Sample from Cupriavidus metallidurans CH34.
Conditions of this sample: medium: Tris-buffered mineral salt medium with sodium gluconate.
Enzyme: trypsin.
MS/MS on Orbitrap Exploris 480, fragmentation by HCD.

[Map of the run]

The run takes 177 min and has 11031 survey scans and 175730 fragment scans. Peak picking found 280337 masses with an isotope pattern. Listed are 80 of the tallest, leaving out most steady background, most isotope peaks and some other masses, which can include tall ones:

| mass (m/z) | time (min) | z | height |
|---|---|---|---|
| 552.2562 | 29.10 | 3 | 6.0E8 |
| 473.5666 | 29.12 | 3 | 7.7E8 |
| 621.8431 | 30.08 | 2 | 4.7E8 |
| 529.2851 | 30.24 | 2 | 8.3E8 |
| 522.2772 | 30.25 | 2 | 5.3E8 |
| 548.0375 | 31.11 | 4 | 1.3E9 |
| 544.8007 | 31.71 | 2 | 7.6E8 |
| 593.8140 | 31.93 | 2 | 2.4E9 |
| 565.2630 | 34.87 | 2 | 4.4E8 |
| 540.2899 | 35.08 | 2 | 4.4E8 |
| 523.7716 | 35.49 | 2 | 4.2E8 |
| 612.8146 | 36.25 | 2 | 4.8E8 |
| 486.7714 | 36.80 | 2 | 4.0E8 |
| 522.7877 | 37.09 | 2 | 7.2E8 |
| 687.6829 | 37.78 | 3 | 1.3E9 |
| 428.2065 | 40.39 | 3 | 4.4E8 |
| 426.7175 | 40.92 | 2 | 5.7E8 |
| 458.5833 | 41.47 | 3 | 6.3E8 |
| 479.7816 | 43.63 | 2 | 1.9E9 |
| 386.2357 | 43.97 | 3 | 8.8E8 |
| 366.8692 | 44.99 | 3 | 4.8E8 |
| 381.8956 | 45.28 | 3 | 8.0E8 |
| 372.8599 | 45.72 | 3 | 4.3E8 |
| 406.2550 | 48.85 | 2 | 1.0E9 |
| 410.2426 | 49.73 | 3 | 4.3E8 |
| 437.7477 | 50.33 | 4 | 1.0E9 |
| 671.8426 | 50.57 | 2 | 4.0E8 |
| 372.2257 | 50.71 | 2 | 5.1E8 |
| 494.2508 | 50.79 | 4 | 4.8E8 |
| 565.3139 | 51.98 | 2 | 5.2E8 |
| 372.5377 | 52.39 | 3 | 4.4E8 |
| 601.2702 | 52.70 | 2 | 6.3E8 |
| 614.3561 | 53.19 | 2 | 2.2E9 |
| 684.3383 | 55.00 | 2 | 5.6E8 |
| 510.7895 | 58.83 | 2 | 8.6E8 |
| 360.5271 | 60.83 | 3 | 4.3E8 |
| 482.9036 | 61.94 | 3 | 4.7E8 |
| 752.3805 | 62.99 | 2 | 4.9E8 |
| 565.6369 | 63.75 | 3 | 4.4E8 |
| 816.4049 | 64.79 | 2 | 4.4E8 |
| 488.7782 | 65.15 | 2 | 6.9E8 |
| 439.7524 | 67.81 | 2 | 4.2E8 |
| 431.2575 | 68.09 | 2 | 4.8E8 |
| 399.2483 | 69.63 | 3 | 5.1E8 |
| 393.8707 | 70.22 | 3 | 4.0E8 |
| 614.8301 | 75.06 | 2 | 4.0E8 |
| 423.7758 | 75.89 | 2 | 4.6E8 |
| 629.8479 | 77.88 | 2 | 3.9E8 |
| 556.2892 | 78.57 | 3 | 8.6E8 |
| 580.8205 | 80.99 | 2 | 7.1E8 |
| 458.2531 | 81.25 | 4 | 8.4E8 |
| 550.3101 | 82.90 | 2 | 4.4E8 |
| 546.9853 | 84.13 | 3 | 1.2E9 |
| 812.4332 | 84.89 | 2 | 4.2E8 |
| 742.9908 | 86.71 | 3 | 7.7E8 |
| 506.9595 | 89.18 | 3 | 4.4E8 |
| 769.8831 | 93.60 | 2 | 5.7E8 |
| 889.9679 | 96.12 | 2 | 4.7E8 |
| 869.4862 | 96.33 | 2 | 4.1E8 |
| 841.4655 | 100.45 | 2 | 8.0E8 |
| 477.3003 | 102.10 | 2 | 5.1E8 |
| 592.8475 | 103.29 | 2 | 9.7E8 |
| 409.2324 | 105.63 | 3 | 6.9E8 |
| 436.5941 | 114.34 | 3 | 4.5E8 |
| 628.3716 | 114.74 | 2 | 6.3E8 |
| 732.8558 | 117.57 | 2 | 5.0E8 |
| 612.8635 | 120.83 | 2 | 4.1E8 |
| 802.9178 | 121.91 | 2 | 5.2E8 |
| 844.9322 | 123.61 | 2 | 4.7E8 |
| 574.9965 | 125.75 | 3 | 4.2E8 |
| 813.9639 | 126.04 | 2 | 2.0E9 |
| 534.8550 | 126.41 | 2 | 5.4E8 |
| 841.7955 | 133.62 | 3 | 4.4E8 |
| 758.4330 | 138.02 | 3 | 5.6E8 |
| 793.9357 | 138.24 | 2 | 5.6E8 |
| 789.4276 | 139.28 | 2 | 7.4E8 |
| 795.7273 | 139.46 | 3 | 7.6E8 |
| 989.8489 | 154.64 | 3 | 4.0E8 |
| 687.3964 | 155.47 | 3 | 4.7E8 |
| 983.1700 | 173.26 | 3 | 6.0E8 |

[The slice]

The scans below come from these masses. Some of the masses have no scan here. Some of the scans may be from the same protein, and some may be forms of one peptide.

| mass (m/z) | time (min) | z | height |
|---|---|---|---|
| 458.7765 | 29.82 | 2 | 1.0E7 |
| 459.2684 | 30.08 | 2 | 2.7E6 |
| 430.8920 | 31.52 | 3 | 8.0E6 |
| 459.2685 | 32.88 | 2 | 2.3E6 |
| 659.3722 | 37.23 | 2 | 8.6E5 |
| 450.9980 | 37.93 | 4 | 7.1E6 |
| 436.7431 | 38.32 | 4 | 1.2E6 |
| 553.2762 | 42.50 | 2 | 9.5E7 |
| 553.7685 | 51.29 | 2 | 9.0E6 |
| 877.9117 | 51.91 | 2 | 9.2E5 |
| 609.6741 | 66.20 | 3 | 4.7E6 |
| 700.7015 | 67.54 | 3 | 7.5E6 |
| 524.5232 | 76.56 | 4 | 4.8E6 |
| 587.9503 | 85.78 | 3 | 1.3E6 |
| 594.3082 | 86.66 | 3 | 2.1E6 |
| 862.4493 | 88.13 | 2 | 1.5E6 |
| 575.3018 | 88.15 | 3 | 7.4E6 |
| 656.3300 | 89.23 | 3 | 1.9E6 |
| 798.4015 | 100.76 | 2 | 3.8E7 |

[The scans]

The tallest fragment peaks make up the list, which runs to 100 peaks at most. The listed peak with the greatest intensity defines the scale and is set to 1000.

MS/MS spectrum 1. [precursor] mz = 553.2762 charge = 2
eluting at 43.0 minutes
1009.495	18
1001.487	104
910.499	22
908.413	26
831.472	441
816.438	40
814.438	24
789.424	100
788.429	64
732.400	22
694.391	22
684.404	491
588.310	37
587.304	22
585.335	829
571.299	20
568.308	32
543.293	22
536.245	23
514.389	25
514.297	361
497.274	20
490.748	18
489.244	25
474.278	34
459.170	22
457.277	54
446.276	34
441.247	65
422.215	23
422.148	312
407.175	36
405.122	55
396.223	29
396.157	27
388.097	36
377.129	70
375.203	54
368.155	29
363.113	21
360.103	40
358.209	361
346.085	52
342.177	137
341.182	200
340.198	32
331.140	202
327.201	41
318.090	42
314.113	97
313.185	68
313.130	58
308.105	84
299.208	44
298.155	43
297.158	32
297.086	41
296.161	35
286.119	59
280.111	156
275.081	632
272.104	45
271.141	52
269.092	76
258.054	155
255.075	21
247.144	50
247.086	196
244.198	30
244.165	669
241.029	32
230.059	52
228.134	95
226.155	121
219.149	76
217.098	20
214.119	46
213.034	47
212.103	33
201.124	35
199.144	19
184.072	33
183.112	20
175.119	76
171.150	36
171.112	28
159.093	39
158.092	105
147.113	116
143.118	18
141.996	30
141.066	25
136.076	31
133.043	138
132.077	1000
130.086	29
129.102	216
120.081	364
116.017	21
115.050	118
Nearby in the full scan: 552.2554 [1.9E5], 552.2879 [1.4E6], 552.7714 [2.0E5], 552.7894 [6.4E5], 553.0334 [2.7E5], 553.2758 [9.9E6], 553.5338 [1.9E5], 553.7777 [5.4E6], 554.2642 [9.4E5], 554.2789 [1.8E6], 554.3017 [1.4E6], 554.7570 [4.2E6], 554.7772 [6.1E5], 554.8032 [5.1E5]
Best hit: NC(+57.02)FVAGVNPK
Estimated confidence: 99%
Source protein: Succinate--CoA ligase [ADP-forming] subunit alpha (sucD, Q1LR70)
Assigned peaks: imm F 120.081; y1-H2O 129.102; y1-NH3 130.086; imm C(cam) 133.043; internal VA-CO 143.118; y1 147.113; internal VA 171.112; internal NP 212.103; internal VN 214.119; internal FV-CO 219.149; y2-H2O 226.155; internal VAG 228.134; y2 244.165; a2 247.086; internal FV 247.144; b2-NH3 258.054; internal GVN 271.141; b2 275.081; internal C(+57.02)F-CO 280.111; internal C(+57.02)F 308.105; internal VAGV 327.201; y3-H2O 340.198; y3-NH3 341.182; internal AGVN 342.177; y3 358.209; internal FVAG 375.203; b3-NH3 405.122; internal C(+57.02)FV 407.175; b3 422.148; y4 457.277; y5-NH3 497.274; y5 514.297; y6-NH3 568.308; y6 585.335; y7 684.404; y8-NH3 814.438; y8 831.472

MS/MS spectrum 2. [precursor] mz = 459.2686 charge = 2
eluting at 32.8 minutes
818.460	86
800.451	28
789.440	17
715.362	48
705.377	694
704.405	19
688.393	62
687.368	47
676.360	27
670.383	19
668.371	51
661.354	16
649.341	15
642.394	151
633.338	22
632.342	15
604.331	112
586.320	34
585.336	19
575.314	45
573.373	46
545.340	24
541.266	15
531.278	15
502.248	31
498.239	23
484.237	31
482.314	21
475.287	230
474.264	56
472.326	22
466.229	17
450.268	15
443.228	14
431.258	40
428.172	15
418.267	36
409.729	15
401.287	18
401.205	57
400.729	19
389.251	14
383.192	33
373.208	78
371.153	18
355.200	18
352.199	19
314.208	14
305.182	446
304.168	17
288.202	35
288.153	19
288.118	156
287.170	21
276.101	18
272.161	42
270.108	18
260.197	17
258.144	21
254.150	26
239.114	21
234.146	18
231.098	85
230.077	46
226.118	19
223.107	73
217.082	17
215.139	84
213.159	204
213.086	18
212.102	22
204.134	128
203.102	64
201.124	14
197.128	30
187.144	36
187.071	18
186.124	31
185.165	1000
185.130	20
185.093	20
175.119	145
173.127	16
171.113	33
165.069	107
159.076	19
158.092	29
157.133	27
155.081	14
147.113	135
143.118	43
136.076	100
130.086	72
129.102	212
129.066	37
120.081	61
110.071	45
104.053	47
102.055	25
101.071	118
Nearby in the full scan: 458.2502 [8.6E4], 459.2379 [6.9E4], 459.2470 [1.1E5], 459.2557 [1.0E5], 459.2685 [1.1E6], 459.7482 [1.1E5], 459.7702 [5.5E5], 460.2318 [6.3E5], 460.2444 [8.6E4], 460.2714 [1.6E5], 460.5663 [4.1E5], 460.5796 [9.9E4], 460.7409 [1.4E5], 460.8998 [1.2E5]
Best hit: VITQ(+0.98)GITGK
Estimated confidence: 99%
Source protein: Succinate--CoA ligase [ADP-forming] subunit alpha (sucD, Q1LR70)
Assigned peaks: y1-H2O 129.102; y1-NH3 130.086; internal GI-CO 143.118; y1 147.113; internal TG 159.076; internal GI 171.113; a2 185.165; y2-H2O 186.124; internal Q(+0.98)G 187.071; internal IT-CO 187.144; internal IT-H2O 197.128; y4-NH3++ 201.124; internal TQ(+0.98)-CO 203.102; y2 204.134; internal TQ(+0.98)-H2O 213.086; b2 213.159; internal IT 215.139; internal TQ(+0.98) 231.098; internal GIT-H2O 254.150; internal TQ(+0.98)G-H2O 270.108; internal GIT 272.161; y3-H2O 287.170; internal TQ(+0.98)G 288.118; y3-NH3 288.153; y3 305.182; b3 314.208; y8-H2O++ 400.729; internal ITQ(+0.98)G 401.205; y4 418.267; precursor-H2O++ 450.268; y5 475.287; y6-H2O 586.320; y6 604.331; y7-H2O 687.368; y7 705.377; y8-H2O 800.451; y8 818.460

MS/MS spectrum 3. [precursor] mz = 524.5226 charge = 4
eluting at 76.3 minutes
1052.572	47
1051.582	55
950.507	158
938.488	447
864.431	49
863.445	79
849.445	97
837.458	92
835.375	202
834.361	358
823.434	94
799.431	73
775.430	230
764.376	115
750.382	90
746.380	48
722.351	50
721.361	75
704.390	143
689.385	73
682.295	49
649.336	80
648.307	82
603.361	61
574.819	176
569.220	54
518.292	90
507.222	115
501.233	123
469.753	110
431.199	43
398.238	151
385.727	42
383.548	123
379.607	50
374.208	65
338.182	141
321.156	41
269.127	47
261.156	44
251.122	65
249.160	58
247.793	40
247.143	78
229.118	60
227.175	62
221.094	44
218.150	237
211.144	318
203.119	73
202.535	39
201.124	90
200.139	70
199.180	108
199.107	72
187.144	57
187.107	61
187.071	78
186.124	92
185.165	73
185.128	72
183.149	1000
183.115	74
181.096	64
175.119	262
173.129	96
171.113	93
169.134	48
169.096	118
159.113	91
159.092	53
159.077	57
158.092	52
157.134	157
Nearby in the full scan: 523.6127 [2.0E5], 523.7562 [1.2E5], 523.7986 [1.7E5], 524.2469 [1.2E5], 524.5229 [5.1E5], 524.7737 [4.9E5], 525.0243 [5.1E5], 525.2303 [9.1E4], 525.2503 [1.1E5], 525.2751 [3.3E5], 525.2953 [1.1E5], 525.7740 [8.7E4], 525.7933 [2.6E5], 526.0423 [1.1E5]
Best hit: KAGEDFEGIPIYASVK(+57.02)DAK
Estimated confidence: 70%
Also possible: something else (30%)
Source protein: Succinate--CoA ligase [ADP-forming] subunit alpha (sucD, Q1LR70), if the peptide is right
Assigned peaks: b2-NH3 183.115; b2 200.139; y2-NH3 201.124; y2 218.150; b5++ 251.122; internal PIY 374.208; y10+++ 383.548; y8++ 469.753; b5 501.233; y4 518.292; y10++ 574.819; b6 648.307; y6 704.390; y7 775.430; b8 834.361; y8 938.488; y9 1051.582

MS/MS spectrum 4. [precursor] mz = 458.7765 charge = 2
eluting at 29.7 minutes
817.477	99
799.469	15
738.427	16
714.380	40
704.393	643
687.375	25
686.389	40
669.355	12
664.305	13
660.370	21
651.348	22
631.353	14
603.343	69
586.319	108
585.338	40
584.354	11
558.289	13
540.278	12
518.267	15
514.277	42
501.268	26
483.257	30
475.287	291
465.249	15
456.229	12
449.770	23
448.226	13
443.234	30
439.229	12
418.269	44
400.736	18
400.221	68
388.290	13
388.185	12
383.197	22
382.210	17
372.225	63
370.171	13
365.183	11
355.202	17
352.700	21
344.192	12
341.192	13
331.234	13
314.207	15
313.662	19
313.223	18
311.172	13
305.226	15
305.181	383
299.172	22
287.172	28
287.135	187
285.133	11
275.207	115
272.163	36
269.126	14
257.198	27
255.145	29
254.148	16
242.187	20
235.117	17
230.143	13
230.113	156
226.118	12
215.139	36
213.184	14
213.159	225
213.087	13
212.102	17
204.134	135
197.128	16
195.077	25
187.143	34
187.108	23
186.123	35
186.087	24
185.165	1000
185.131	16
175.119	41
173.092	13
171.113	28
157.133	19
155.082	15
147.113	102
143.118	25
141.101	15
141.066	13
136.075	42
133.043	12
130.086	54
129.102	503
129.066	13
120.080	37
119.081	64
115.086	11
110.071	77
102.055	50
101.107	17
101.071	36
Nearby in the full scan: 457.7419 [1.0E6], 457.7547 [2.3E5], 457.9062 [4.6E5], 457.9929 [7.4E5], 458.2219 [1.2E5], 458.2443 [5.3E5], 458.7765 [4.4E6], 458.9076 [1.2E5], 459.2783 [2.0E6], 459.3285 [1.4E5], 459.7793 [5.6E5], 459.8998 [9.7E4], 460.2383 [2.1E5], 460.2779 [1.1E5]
Against scan 2, this peptide measures about 0.98 Da lighter. Shared peaks include that scan's b2, b3, y1, y2, y3, y4 and y5. Shifted by that mass: that scan's y6 to 603.343, y7 to 704.393, y8 to 817.477.
Best hit: VITQGITGK
Estimated confidence: 99%
Source protein: Succinate--CoA ligase [ADP-forming] subunit alpha (sucD, Q1LR70)
Assigned peaks: imm Q 101.071; imm K 101.107; y1-H2O 129.102; y1-NH3 130.086; internal GI-CO 143.118; y1 147.113; internal GI 171.113; a2 185.165; internal QG 186.087; y2-H2O 186.123; y2-NH3 187.108; internal IT-CO 187.143; internal IT-H2O 197.128; y2 204.134; internal TQ-H2O 212.102; b2 213.159; internal IT 215.139; internal TQ 230.113; internal TQG-H2O 269.126; internal TQG 287.135; y3-H2O 287.172; internal QGI 299.172; y3 305.181; b3 314.207; y7++ 352.700; internal ITQG 400.221; y4 418.269; precursor-H2O++ 449.770; y5 475.287; y6-H2O 585.338; y6-NH3 586.319; y6 603.343; y7-H2O 686.389; y7 704.393; y8-H2O 799.469; y8 817.477

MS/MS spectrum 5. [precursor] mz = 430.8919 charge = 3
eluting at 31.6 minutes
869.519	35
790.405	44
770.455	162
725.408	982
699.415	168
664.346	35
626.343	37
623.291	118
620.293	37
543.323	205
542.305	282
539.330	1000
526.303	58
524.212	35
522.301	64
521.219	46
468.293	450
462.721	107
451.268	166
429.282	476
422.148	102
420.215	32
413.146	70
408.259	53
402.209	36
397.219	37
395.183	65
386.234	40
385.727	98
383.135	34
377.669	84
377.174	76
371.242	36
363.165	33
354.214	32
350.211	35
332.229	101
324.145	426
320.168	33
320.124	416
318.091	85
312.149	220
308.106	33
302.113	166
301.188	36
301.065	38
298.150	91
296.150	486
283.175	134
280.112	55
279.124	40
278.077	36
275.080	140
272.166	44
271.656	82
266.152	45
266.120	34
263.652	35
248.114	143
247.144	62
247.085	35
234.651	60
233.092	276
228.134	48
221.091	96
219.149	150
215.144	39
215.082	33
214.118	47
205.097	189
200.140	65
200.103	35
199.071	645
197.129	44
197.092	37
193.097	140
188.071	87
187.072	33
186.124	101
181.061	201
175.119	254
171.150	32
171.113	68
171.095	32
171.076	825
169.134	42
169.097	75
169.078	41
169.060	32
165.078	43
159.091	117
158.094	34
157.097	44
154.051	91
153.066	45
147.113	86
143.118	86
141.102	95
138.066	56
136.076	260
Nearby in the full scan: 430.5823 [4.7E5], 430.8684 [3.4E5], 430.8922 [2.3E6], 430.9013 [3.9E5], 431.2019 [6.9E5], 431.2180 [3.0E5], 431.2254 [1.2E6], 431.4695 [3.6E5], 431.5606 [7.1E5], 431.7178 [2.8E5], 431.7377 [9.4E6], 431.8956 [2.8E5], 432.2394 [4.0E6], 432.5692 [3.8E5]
Best hit: NC(+57.02)FVAGVNPK(+57.02)K
Estimated confidence: 40%
Also possible: something else (60%)
Source protein: Succinate--CoA ligase [ADP-forming] subunit alpha (sucD, Q1LR70), if the peptide is right
Assigned peaks: y1 147.113; y3++ 215.144; a2 247.085; y4-NH3++ 263.652; y4++ 272.166; b2 275.080; y2 332.229; y6++ 350.211; y7++ 385.727; b3 422.148; y3 429.282; b4 521.219; y4-NH3 526.303; y4 543.323; y6 699.415; y7 770.455; y8 869.519

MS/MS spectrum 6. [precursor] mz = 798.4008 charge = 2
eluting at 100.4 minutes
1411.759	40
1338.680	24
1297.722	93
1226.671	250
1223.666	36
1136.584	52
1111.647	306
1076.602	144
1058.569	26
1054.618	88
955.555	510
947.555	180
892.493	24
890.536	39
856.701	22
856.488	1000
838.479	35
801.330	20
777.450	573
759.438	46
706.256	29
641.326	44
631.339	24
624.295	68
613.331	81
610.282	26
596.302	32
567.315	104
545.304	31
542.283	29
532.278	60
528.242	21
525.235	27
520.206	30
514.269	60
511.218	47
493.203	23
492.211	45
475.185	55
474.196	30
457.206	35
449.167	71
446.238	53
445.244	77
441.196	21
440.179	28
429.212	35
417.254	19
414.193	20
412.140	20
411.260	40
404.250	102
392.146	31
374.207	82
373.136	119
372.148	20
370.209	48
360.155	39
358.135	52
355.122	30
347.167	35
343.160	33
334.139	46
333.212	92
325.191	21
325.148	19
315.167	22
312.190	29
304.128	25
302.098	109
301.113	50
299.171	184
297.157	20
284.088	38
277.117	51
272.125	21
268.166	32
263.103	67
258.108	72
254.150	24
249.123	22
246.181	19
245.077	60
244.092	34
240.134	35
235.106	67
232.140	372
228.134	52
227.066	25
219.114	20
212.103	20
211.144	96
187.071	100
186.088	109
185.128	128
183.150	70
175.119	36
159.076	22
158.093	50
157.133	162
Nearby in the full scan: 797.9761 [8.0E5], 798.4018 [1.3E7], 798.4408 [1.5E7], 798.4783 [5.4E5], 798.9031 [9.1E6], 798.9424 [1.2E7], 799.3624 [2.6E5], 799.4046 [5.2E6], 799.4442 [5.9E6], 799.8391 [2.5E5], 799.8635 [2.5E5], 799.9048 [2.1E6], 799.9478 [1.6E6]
Best hit: AGEDFEGIPIYASVK
Estimated confidence: 99%
Source protein: Succinate--CoA ligase [ADP-forming] subunit alpha (sucD, Q1LR70)
Assigned peaks: y2 246.181; b3 258.108; internal GIP 268.166; internal GED-H2O 284.088; internal GED 302.098; y3 333.212; internal FEG 334.139; b4-H2O 355.122; b4 373.136; internal PIY 374.207; internal EDF 392.146; y4 404.250; internal PIYA 445.244; internal GEDF 449.167; a5 492.211; b5 520.206; internal PIYAS 532.278; y5 567.315; b7 706.256; y7-H2O 759.438; y7 777.450; b8-H2O 801.330; y8 890.536; y9 947.555; y10 1076.602; y11 1223.666; y12 1338.680

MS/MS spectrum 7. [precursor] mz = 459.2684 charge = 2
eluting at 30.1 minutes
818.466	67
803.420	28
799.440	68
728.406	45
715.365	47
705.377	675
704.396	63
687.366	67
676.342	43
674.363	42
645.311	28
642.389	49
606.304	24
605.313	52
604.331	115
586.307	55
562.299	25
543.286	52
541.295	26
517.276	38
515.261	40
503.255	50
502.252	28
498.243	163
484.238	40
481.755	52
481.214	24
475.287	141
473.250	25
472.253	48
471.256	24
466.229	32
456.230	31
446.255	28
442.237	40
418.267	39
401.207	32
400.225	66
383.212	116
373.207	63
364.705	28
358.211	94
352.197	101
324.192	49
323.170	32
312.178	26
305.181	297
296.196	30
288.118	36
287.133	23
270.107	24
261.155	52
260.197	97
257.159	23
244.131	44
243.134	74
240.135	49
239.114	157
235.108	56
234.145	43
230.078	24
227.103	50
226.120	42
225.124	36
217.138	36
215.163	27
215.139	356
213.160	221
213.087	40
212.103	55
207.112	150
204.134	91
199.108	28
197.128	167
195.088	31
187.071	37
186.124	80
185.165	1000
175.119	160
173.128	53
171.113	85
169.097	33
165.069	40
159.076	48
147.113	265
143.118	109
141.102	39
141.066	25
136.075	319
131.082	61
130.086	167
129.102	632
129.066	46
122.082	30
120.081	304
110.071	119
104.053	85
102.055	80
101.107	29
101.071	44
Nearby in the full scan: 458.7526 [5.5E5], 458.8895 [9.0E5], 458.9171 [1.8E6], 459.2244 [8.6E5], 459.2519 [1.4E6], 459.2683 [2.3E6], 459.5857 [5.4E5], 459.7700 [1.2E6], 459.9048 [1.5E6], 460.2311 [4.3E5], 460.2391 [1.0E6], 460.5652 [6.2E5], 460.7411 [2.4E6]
Same precursor as scan 2, but 3 min earlier. The peaks in common include that scan's y1, y2, y3, y4, y5, y6, y7 and y8.
Best hit: VITQ(+0.98)GITGK
Estimated confidence: 99%
Source protein: Succinate--CoA ligase [ADP-forming] subunit alpha (sucD, Q1LR70)
Assigned peaks: imm K 101.107; y1-H2O 129.102; y1-NH3 130.086; y1 147.113; a2 185.165; y2-H2O 186.124; y2 204.134; b2 213.160; internal TQ(+0.98)G-H2O 270.107; internal TQ(+0.98)G 288.118; b3-H2O 296.196; y3 305.181; y4 418.267; y5 475.287; y6 604.331; y7-H2O 687.366; y7 705.377; y8 818.466

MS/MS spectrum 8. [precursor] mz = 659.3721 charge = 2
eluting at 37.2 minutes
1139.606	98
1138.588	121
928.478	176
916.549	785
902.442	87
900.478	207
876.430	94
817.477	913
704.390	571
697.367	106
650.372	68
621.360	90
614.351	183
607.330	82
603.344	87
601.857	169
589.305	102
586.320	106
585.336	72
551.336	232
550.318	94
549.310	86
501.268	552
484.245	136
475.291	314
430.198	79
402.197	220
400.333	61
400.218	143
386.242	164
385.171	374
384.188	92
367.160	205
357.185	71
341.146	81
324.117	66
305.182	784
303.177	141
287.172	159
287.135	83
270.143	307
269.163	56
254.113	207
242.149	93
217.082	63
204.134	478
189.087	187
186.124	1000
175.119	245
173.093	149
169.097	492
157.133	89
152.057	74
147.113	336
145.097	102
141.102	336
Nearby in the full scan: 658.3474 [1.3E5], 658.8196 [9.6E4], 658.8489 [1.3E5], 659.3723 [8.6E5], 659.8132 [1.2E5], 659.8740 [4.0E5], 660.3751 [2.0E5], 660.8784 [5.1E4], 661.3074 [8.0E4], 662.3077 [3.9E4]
Compared with scan 4, the neutral mass is about 401.19 Da heavier. The peaks in common include scan 4's y1, y2, y3, y5, y6, y7 and y8. Shifted by that mass: scan 4's b2 to 614.351 (b5 here).
Best hit: DTK(+57.02)VITQGITGK
Estimated confidence: 75%
Also possible: something else (25%)
Source protein: Succinate--CoA ligase [ADP-forming] subunit alpha (sucD, Q1LR70), if the peptide is right
Assigned peaks: y1 147.113; y2-H2O 186.124; a2 189.087; y2 204.134; b2 217.082; internal TQG 287.135; y3-H2O 287.172; y3 305.182; b3-H2O 384.188; b3-NH3 385.171; internal TK(+57.02)V 386.242; internal ITQG 400.218; b3 402.197; y5 475.291; b4-NH3 484.245; b4 501.268; y10++ 551.336; y6-H2O 585.336; b11++ 586.320; y11++ 601.857; y6 603.344; b5 614.351; precursor-H2O++ 650.372; y7 704.390; y8 817.477; b8 900.478; y9 916.549

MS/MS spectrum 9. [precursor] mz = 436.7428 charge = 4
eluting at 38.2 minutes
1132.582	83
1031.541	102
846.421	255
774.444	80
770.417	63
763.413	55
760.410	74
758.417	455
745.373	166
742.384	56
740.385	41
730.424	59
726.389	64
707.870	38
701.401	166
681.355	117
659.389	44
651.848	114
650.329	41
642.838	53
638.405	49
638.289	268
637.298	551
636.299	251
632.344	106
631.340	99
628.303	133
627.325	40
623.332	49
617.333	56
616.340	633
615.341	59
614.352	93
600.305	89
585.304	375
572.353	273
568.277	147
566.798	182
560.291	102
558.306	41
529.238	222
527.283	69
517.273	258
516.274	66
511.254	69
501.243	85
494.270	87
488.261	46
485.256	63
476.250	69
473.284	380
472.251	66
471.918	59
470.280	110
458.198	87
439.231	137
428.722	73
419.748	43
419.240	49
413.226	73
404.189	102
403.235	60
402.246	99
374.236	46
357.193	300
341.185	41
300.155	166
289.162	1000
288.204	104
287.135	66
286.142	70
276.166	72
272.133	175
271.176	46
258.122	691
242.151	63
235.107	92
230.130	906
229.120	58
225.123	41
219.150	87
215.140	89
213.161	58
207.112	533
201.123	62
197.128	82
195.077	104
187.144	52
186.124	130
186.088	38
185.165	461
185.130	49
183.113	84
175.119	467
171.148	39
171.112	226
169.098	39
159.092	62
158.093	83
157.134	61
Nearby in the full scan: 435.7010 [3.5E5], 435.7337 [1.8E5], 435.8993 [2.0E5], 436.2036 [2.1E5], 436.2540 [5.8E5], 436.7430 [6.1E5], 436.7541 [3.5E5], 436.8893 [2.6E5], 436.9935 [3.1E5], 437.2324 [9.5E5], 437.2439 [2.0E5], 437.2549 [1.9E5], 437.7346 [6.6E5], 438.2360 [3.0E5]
Relative to scan 4, this peptide measures about 827.40 Da heavier. Shared peaks include that scan's b2. Moved by the same mass: scan 4's y2 to 1031.541 (y9 here), y3 to 1132.582 (y10 here).
Best hit: VITQGITGKTGQFHTR
Estimated confidence: 99%
Source protein: Succinate--CoA ligase [ADP-forming] subunit alpha (sucD, Q1LR70)
Assigned peaks: y1-NH3 158.093; y1 175.119; a2 185.165; y3++ 207.112; b2 213.161; y4-NH3++ 272.133; y2 276.166; internal TQG 287.135; y3 413.226; y9++ 516.274; y4 560.291; y10++ 566.798; y11++ 623.332; y12-H2O++ 642.838; y12++ 651.848; b14-NH3++ 726.389; y6 745.373; y7 846.421; y9 1031.541; y10 1132.582
Likely interfering peptide: RGDEAVLEYTR, charge 3, m/z 436.89; its peaks: y3 439.231; b4 458.198; b5 529.238; b6 628.303; y5 681.355

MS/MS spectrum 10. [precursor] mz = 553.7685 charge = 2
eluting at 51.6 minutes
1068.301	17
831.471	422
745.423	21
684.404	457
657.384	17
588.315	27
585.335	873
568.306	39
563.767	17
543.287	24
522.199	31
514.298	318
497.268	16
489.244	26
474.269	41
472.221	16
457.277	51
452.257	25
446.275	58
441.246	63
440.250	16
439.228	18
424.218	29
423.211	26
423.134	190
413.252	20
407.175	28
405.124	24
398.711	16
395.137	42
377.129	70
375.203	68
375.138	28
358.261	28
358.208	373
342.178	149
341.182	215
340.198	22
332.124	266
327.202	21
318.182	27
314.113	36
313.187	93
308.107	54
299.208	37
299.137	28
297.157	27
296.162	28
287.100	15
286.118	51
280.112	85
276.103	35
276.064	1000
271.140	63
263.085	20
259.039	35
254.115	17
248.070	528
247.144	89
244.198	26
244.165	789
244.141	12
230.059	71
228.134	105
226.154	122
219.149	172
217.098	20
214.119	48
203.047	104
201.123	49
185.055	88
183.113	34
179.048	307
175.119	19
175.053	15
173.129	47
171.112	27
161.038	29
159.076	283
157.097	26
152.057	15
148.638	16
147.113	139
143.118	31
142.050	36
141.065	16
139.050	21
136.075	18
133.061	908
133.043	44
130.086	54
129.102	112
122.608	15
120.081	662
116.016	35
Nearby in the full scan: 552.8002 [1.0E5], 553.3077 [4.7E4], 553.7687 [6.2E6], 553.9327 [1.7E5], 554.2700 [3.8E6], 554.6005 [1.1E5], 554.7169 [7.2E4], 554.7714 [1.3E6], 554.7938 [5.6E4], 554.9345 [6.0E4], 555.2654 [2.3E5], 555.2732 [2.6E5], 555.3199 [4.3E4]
Against scan 1, the neutral mass is about 0.98 Da heavier. Shared peaks include scan 1's y1, y2, y3, y4, y5, y6, y7 and y8. Moved by the same mass: that scan's b2 to 276.064, b3 to 423.134.
Best hit: N(+0.98)C(+57.02)FVAGVNPK
Estimated confidence: 99%
Source protein: Succinate--CoA ligase [ADP-forming] subunit alpha (sucD, Q1LR70)
Assigned peaks: imm F 120.081; y1-H2O 129.102; y1-NH3 130.086; imm C(cam) 133.043; internal VA-CO 143.118; y1 147.113; internal GV 157.097; internal VA 171.112; internal VN 214.119; internal FV-CO 219.149; y2-H2O 226.154; internal VAG 228.134; y2 244.165; internal FV 247.144; a2 248.070; b2-NH3 259.039; internal GVN 271.140; b2 276.064; internal C(+57.02)F-CO 280.112; internal C(+57.02)F 308.107; internal FVA 318.182; internal VAGV 327.202; y3-H2O 340.198; y3-NH3 341.182; internal AGVN 342.178; y3 358.208; internal FVAG 375.203; a3 395.137; b3-H2O 405.124; internal C(+57.02)FV 407.175; b3 423.134; y4-NH3 440.250; y4 457.277; y5-NH3 497.268; y5 514.298; b4 522.199; y6-NH3 568.306; y6 585.335; y7 684.404; y8 831.471

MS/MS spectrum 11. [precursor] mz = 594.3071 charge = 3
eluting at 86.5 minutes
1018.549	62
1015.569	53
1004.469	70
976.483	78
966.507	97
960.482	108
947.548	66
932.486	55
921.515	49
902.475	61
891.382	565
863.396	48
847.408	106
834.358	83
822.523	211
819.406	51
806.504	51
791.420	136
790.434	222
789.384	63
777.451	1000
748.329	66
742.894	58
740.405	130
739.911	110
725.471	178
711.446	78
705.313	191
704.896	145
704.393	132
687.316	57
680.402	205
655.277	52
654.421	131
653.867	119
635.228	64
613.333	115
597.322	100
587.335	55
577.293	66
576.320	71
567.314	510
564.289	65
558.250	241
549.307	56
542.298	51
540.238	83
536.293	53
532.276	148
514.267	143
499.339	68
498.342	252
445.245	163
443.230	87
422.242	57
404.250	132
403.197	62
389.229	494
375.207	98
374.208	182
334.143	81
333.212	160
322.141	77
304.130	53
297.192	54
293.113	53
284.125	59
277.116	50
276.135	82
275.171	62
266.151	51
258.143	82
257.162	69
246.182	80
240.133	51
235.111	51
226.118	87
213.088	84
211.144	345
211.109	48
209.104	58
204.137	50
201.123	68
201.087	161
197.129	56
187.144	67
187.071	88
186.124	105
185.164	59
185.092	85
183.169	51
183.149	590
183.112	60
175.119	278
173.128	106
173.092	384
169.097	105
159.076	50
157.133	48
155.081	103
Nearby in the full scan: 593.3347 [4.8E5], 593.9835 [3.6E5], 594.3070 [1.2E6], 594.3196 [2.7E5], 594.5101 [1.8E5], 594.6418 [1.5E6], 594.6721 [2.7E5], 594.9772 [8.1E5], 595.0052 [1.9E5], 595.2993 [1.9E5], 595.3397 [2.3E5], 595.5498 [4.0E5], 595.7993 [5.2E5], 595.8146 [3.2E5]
Relative to scan 6, this peptide measures about 185.11 Da heavier. The peaks in common include scan 6's y2, y3, y4, y5, y7 and y9. Moved by the same mass: scan 6's b3 to 443.230 (b4 here), b4 to 558.250 (b5 here), b5 to 705.313 (b6 here), b7 to 891.382 (b8 here).
Best hit: K(+57.02)AGEDFEGIPIYASVK
Estimated confidence: 75%
Also possible: (+57.02)-KAGEDFEGIPIYASVK (15%)
Same sequence; the site is what is uncertain.
Source protein: Succinate--CoA ligase [ADP-forming] subunit alpha (sucD, Q1LR70)
Assigned peaks for the leading candidate: b2-NH3 240.133; y2 246.182; b2 257.162; internal ASV 258.143; internal YAS-H2O 304.130; internal YAS 322.141; y3 333.212; internal PIY 374.208; y7++ 389.229; y4 404.250; b4 443.230; internal PIYA 445.245; internal PIYAS 532.276; b5-H2O 540.238; y5-H2O 549.307; b5 558.250; y5 567.314; y6 680.402; b6-H2O 687.316; b6 705.313; y7 777.451; y15-H2O++ 789.384; b7 834.358; b8 891.382; y9 947.548; b9 1004.469

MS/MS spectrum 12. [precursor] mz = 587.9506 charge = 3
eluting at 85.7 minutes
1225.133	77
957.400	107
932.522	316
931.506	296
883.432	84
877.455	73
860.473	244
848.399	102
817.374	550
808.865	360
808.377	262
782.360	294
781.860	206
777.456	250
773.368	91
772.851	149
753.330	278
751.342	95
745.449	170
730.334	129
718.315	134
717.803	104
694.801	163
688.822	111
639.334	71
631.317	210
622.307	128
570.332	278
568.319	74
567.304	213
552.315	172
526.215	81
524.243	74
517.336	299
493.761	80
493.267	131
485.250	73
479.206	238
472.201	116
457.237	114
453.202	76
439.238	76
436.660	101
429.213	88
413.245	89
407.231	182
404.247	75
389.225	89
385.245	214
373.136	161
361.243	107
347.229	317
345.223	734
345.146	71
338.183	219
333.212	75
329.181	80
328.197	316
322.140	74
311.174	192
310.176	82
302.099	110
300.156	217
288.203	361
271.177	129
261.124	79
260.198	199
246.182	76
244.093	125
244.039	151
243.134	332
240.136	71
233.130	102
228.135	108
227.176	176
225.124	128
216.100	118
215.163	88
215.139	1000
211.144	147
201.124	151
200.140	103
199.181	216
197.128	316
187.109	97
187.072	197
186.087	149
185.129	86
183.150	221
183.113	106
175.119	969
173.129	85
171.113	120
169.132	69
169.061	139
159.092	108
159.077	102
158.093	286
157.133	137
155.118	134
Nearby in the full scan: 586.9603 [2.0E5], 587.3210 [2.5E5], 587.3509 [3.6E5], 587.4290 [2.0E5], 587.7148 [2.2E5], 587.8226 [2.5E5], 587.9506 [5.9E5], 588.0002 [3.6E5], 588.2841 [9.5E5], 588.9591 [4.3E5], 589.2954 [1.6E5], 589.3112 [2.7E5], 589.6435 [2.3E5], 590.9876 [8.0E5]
Relative to scan 6, the neutral mass is about 166.04 Da heavier. Shared peaks include that scan's y2, y3, y4, y5 and y7.
Best hit: KAGEDFEGIPIYASVK + a calcium ion in place of two protons (+37.947 Da) (site open)
Estimated confidence: 90%
Source protein: Succinate--CoA ligase [ADP-forming] subunit alpha (sucD, Q1LR70)
Assigned peaks: b2-NH3 183.113; b2 200.140; b3-NH3 240.136; y2 246.182; y3 333.212; y7++ 389.225; y4 404.247; b8++ 436.660; y5 567.304; y11-H2O++ 622.307; y11++ 631.317; y12++ 688.822; y14-H2O++ 772.851; y7 777.456; y14++ 781.860; y14++ iso1 782.360; b15++ 808.377; y15-NH3++ 808.865; y15++ 817.374

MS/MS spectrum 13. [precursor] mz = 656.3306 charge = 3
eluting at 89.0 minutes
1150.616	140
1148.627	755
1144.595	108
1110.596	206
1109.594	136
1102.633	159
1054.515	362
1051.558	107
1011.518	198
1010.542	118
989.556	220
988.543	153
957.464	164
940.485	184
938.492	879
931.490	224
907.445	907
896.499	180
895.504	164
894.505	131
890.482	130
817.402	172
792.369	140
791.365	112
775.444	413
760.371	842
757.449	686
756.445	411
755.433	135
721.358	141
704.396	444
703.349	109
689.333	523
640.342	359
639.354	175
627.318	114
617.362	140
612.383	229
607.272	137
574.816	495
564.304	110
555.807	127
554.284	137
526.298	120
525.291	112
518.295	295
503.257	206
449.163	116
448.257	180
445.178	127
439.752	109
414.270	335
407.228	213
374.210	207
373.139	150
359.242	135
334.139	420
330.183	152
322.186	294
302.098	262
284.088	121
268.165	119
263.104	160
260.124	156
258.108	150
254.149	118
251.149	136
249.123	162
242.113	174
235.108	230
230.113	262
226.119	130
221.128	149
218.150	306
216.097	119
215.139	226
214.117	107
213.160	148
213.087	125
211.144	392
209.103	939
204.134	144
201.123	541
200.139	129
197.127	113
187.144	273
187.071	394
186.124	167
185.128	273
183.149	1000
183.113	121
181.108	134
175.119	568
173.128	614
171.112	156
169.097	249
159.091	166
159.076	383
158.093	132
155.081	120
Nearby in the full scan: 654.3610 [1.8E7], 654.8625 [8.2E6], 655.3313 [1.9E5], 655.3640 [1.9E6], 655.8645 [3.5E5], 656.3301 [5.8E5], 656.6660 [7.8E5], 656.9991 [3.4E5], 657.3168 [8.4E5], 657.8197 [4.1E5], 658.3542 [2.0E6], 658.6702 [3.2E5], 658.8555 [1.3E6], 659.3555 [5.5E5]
Compared with scan 6, this peptide measures about 371.18 Da heavier. Shared peaks include that scan's b3 and b4. Moved by the same mass: scan 6's y2 to 617.362 (y5 here), y3 to 704.396 (y6 here), y4 to 775.444 (y7 here), y5 to 938.492 (y8 here), y7 to 1148.627 (y10 here).
Best hit: AGEDFEGIPIYASVK(+57.02)DAK
Estimated confidence: 55%
Also possible: AGEDFEGIPIYASVKDAK(+57.02) (20%); something else (25%)
Same sequence; the site is what is uncertain.
Source protein: Succinate--CoA ligase [ADP-forming] subunit alpha (sucD, Q1LR70), if the peptide is right
Assigned peaks for the leading candidate: y2-H2O 200.139; y2-NH3 201.123; y2 218.150; a3 230.113; b3 258.108; b4 373.139; y4 518.295; y9++ 526.298; y10++ 574.816; y5 617.362; y6 704.396; y7 775.444; y8 938.492; y9 1051.558; y10 1148.627

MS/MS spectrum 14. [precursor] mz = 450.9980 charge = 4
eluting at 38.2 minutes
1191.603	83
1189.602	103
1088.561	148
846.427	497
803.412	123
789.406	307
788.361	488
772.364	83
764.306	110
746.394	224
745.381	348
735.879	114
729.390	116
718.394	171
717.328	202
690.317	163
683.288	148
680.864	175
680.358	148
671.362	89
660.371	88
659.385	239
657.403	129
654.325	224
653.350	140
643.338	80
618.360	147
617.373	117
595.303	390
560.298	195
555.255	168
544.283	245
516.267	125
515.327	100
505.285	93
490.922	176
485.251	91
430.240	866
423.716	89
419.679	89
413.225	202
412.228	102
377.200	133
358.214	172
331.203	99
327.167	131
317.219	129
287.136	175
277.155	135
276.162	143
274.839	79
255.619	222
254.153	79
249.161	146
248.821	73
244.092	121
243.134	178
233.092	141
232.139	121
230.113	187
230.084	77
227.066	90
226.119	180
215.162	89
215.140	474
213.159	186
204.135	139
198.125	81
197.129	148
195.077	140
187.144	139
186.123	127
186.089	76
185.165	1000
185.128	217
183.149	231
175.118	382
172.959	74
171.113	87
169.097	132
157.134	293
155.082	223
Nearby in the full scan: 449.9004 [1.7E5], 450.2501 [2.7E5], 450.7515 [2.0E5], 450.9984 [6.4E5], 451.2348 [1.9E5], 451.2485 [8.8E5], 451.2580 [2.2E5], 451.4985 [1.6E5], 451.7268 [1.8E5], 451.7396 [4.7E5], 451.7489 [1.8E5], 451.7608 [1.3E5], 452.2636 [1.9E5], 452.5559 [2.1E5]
Compared with scan 9, this peptide measures about 57.02 Da heavier. The peaks in common include scan 9's b2, y1, y2, y3, y4, y6 and y7. Shifted by that mass, divided by the ion's charge: scan 9's y9 to 1088.561, y10 to 1189.602, y10++ to 595.303, y12++ to 680.358.
Best hit: VITQGITGK(+57.02)TGQFHTR
Estimated confidence: 90%
Source protein: Succinate--CoA ligase [ADP-forming] subunit alpha (sucD, Q1LR70)
Assigned peaks: y1 175.118; a2 185.165; b2 213.159; y2 276.162; internal TQG 287.136; y3 413.225; y7++ 423.716; y8++ 516.267; y4 560.298; y10++ 595.303; y11-NH3++ 643.338; y12-H2O++ 671.362; y12++ 680.358; y12++ iso1 680.864; y13-NH3++ 735.879; y6 745.381; y7 846.427; y9 1088.561; y10 1189.602

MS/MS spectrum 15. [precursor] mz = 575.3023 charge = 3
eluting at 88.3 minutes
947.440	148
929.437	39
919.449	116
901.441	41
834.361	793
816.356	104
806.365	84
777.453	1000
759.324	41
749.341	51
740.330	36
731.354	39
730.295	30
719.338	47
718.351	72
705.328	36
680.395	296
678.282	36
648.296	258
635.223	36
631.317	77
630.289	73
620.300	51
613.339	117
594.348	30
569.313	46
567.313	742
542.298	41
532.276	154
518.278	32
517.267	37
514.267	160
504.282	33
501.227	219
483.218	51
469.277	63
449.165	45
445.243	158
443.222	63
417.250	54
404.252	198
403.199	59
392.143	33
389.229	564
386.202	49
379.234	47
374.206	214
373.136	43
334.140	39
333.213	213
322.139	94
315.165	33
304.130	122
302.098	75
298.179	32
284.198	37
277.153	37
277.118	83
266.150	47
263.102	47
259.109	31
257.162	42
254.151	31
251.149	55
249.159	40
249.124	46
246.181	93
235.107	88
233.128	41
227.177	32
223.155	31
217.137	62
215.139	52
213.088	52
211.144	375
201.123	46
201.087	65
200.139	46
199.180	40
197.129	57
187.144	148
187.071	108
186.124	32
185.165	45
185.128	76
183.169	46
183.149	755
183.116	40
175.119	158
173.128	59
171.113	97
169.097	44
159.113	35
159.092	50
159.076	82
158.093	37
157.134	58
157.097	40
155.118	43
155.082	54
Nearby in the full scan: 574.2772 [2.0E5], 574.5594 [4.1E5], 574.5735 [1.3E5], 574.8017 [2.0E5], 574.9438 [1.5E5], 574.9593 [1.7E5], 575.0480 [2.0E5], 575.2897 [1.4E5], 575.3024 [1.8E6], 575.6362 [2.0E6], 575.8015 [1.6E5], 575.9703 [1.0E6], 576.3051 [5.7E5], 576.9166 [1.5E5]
Against scan 12, this peptide measures about 37.94 Da lighter. Shared peaks include that scan's b2, y2, y3, y4, y5, y7 and y7++.
Best hit: KAGEDFEGIPIYASVK
Estimated confidence: 99%
Source protein: Succinate--CoA ligase [ADP-forming] subunit alpha (sucD, Q1LR70)
Assigned peaks: internal AS 159.076; internal GI 171.113; b2-NH3 183.116; internal IP-CO 183.149; internal GE 187.071; b2 200.139; internal IP 211.144; internal YA 235.107; y2 246.181; internal FE-CO 249.124; internal IY-CO 249.159; b3 257.162; internal FE-H2O 259.109; internal DF 263.102; internal FE 277.118; internal IY 277.153; internal GED 302.098; internal YAS-H2O 304.130; internal YAS 322.139; y3 333.213; internal FEG 334.140; internal AGED 373.136; internal PIY 374.206; b4 386.202; y7++ 389.229; internal EDF 392.143; y4 404.252; internal PIYA 445.243; internal GEDF 449.165; b5-H2O 483.218; b5 501.227; internal PIYAS 532.276; y5 567.313; a6 620.300; b6-H2O 630.289; b6 648.296; y6 680.395; b14-NH3++ 731.354; b7-H2O 759.324; y7 777.453; a8 806.365; b8-H2O 816.356; b8 834.361; a9 919.449; b9-H2O 929.437; b9 947.440

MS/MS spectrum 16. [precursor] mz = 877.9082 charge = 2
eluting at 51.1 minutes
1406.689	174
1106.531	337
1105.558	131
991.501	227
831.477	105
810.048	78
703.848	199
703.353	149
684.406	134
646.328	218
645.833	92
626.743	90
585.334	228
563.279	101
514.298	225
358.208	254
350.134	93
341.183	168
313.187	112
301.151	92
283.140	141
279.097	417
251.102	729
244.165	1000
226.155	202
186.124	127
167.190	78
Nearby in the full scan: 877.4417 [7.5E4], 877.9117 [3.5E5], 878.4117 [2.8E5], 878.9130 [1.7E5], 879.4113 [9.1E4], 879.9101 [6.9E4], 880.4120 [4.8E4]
Relative to scan 10, this peptide measures about 648.28 Da heavier. Recurring here: scan 10's y2, y3, y5, y6, y7 and y8.
Best hit: DYAN(+0.98)GKNC(+57.02)FVAGVNPK
Estimated confidence: 75%
Also possible: DYANGKN(+0.98)C(+57.02)FVAGVNPK (20%)
Same sequence; the site is what is uncertain.
Source protein: Succinate--CoA ligase [ADP-forming] subunit alpha (sucD, Q1LR70)
Assigned peaks for the leading candidate: internal GK 186.124; y2-H2O 226.155; y2 244.165; a2 251.102; b2 279.097; internal N(+0.98)GK 301.151; y3-NH3 341.183; b3 350.134; y3 358.208; y5 514.298; y6 585.334; y12++ 645.833; y7 684.406; y13++ 703.353; y8 831.477; y9 991.501

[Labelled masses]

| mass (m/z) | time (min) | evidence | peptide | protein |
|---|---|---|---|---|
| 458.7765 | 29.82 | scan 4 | VITQGITGK | sucD |
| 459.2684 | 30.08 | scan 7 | VITQ(+0.98)GITGK | sucD |
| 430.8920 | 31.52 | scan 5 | NC(+57.02)FVAGVNPK(+57.02)K (only a guess) | sucD, if the peptide is right |
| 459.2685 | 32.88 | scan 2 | VITQ(+0.98)GITGK | sucD |
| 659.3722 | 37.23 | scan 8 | DTK(+57.02)VITQGITGK (uncertain) | sucD, if the peptide is right |
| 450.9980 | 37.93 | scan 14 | VITQGITGK(+57.02)TGQFHTR | sucD |
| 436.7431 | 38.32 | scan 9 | VITQGITGKTGQFHTR | sucD |
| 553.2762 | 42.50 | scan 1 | NC(+57.02)FVAGVNPK | sucD |
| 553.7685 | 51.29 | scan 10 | N(+0.98)C(+57.02)FVAGVNPK | sucD |
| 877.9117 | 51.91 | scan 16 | DYAN(+0.98)GKNC(+57.02)FVAGVNPK (site uncertain) | sucD |
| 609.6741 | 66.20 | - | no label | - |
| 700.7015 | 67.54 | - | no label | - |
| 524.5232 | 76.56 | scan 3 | KAGEDFEGIPIYASVK(+57.02)DAK (uncertain) | sucD, if the peptide is right |
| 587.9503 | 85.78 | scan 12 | KAGEDFEGIPIYASVK with a calcium ion in place of two protons (+37.947 Da) (unlocalised) | sucD |
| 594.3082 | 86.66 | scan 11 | K(+57.02)AGEDFEGIPIYASVK (site uncertain) | sucD |
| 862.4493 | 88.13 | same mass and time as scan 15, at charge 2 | KAGEDFEGIPIYASVK | sucD |
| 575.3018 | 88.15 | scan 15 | KAGEDFEGIPIYASVK | sucD |
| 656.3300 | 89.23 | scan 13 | AGEDFEGIPIYASVK(+57.02)DAK (uncertain) | sucD, if the peptide is right |
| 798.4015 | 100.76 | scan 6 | AGEDFEGIPIYASVK | sucD |

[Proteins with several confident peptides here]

- Scans 1, 2, 4, 6, 7, 9, 10, 11, 12, 14, 15 and 16: 6 peptides of Succinate--CoA ligase [ADP-forming] subunit alpha (sucD, Q1LR70). These scans cover residues 11-26 and 30-61 of its 293 residues. Scans 3, 5, 8 and 13 may belong here too.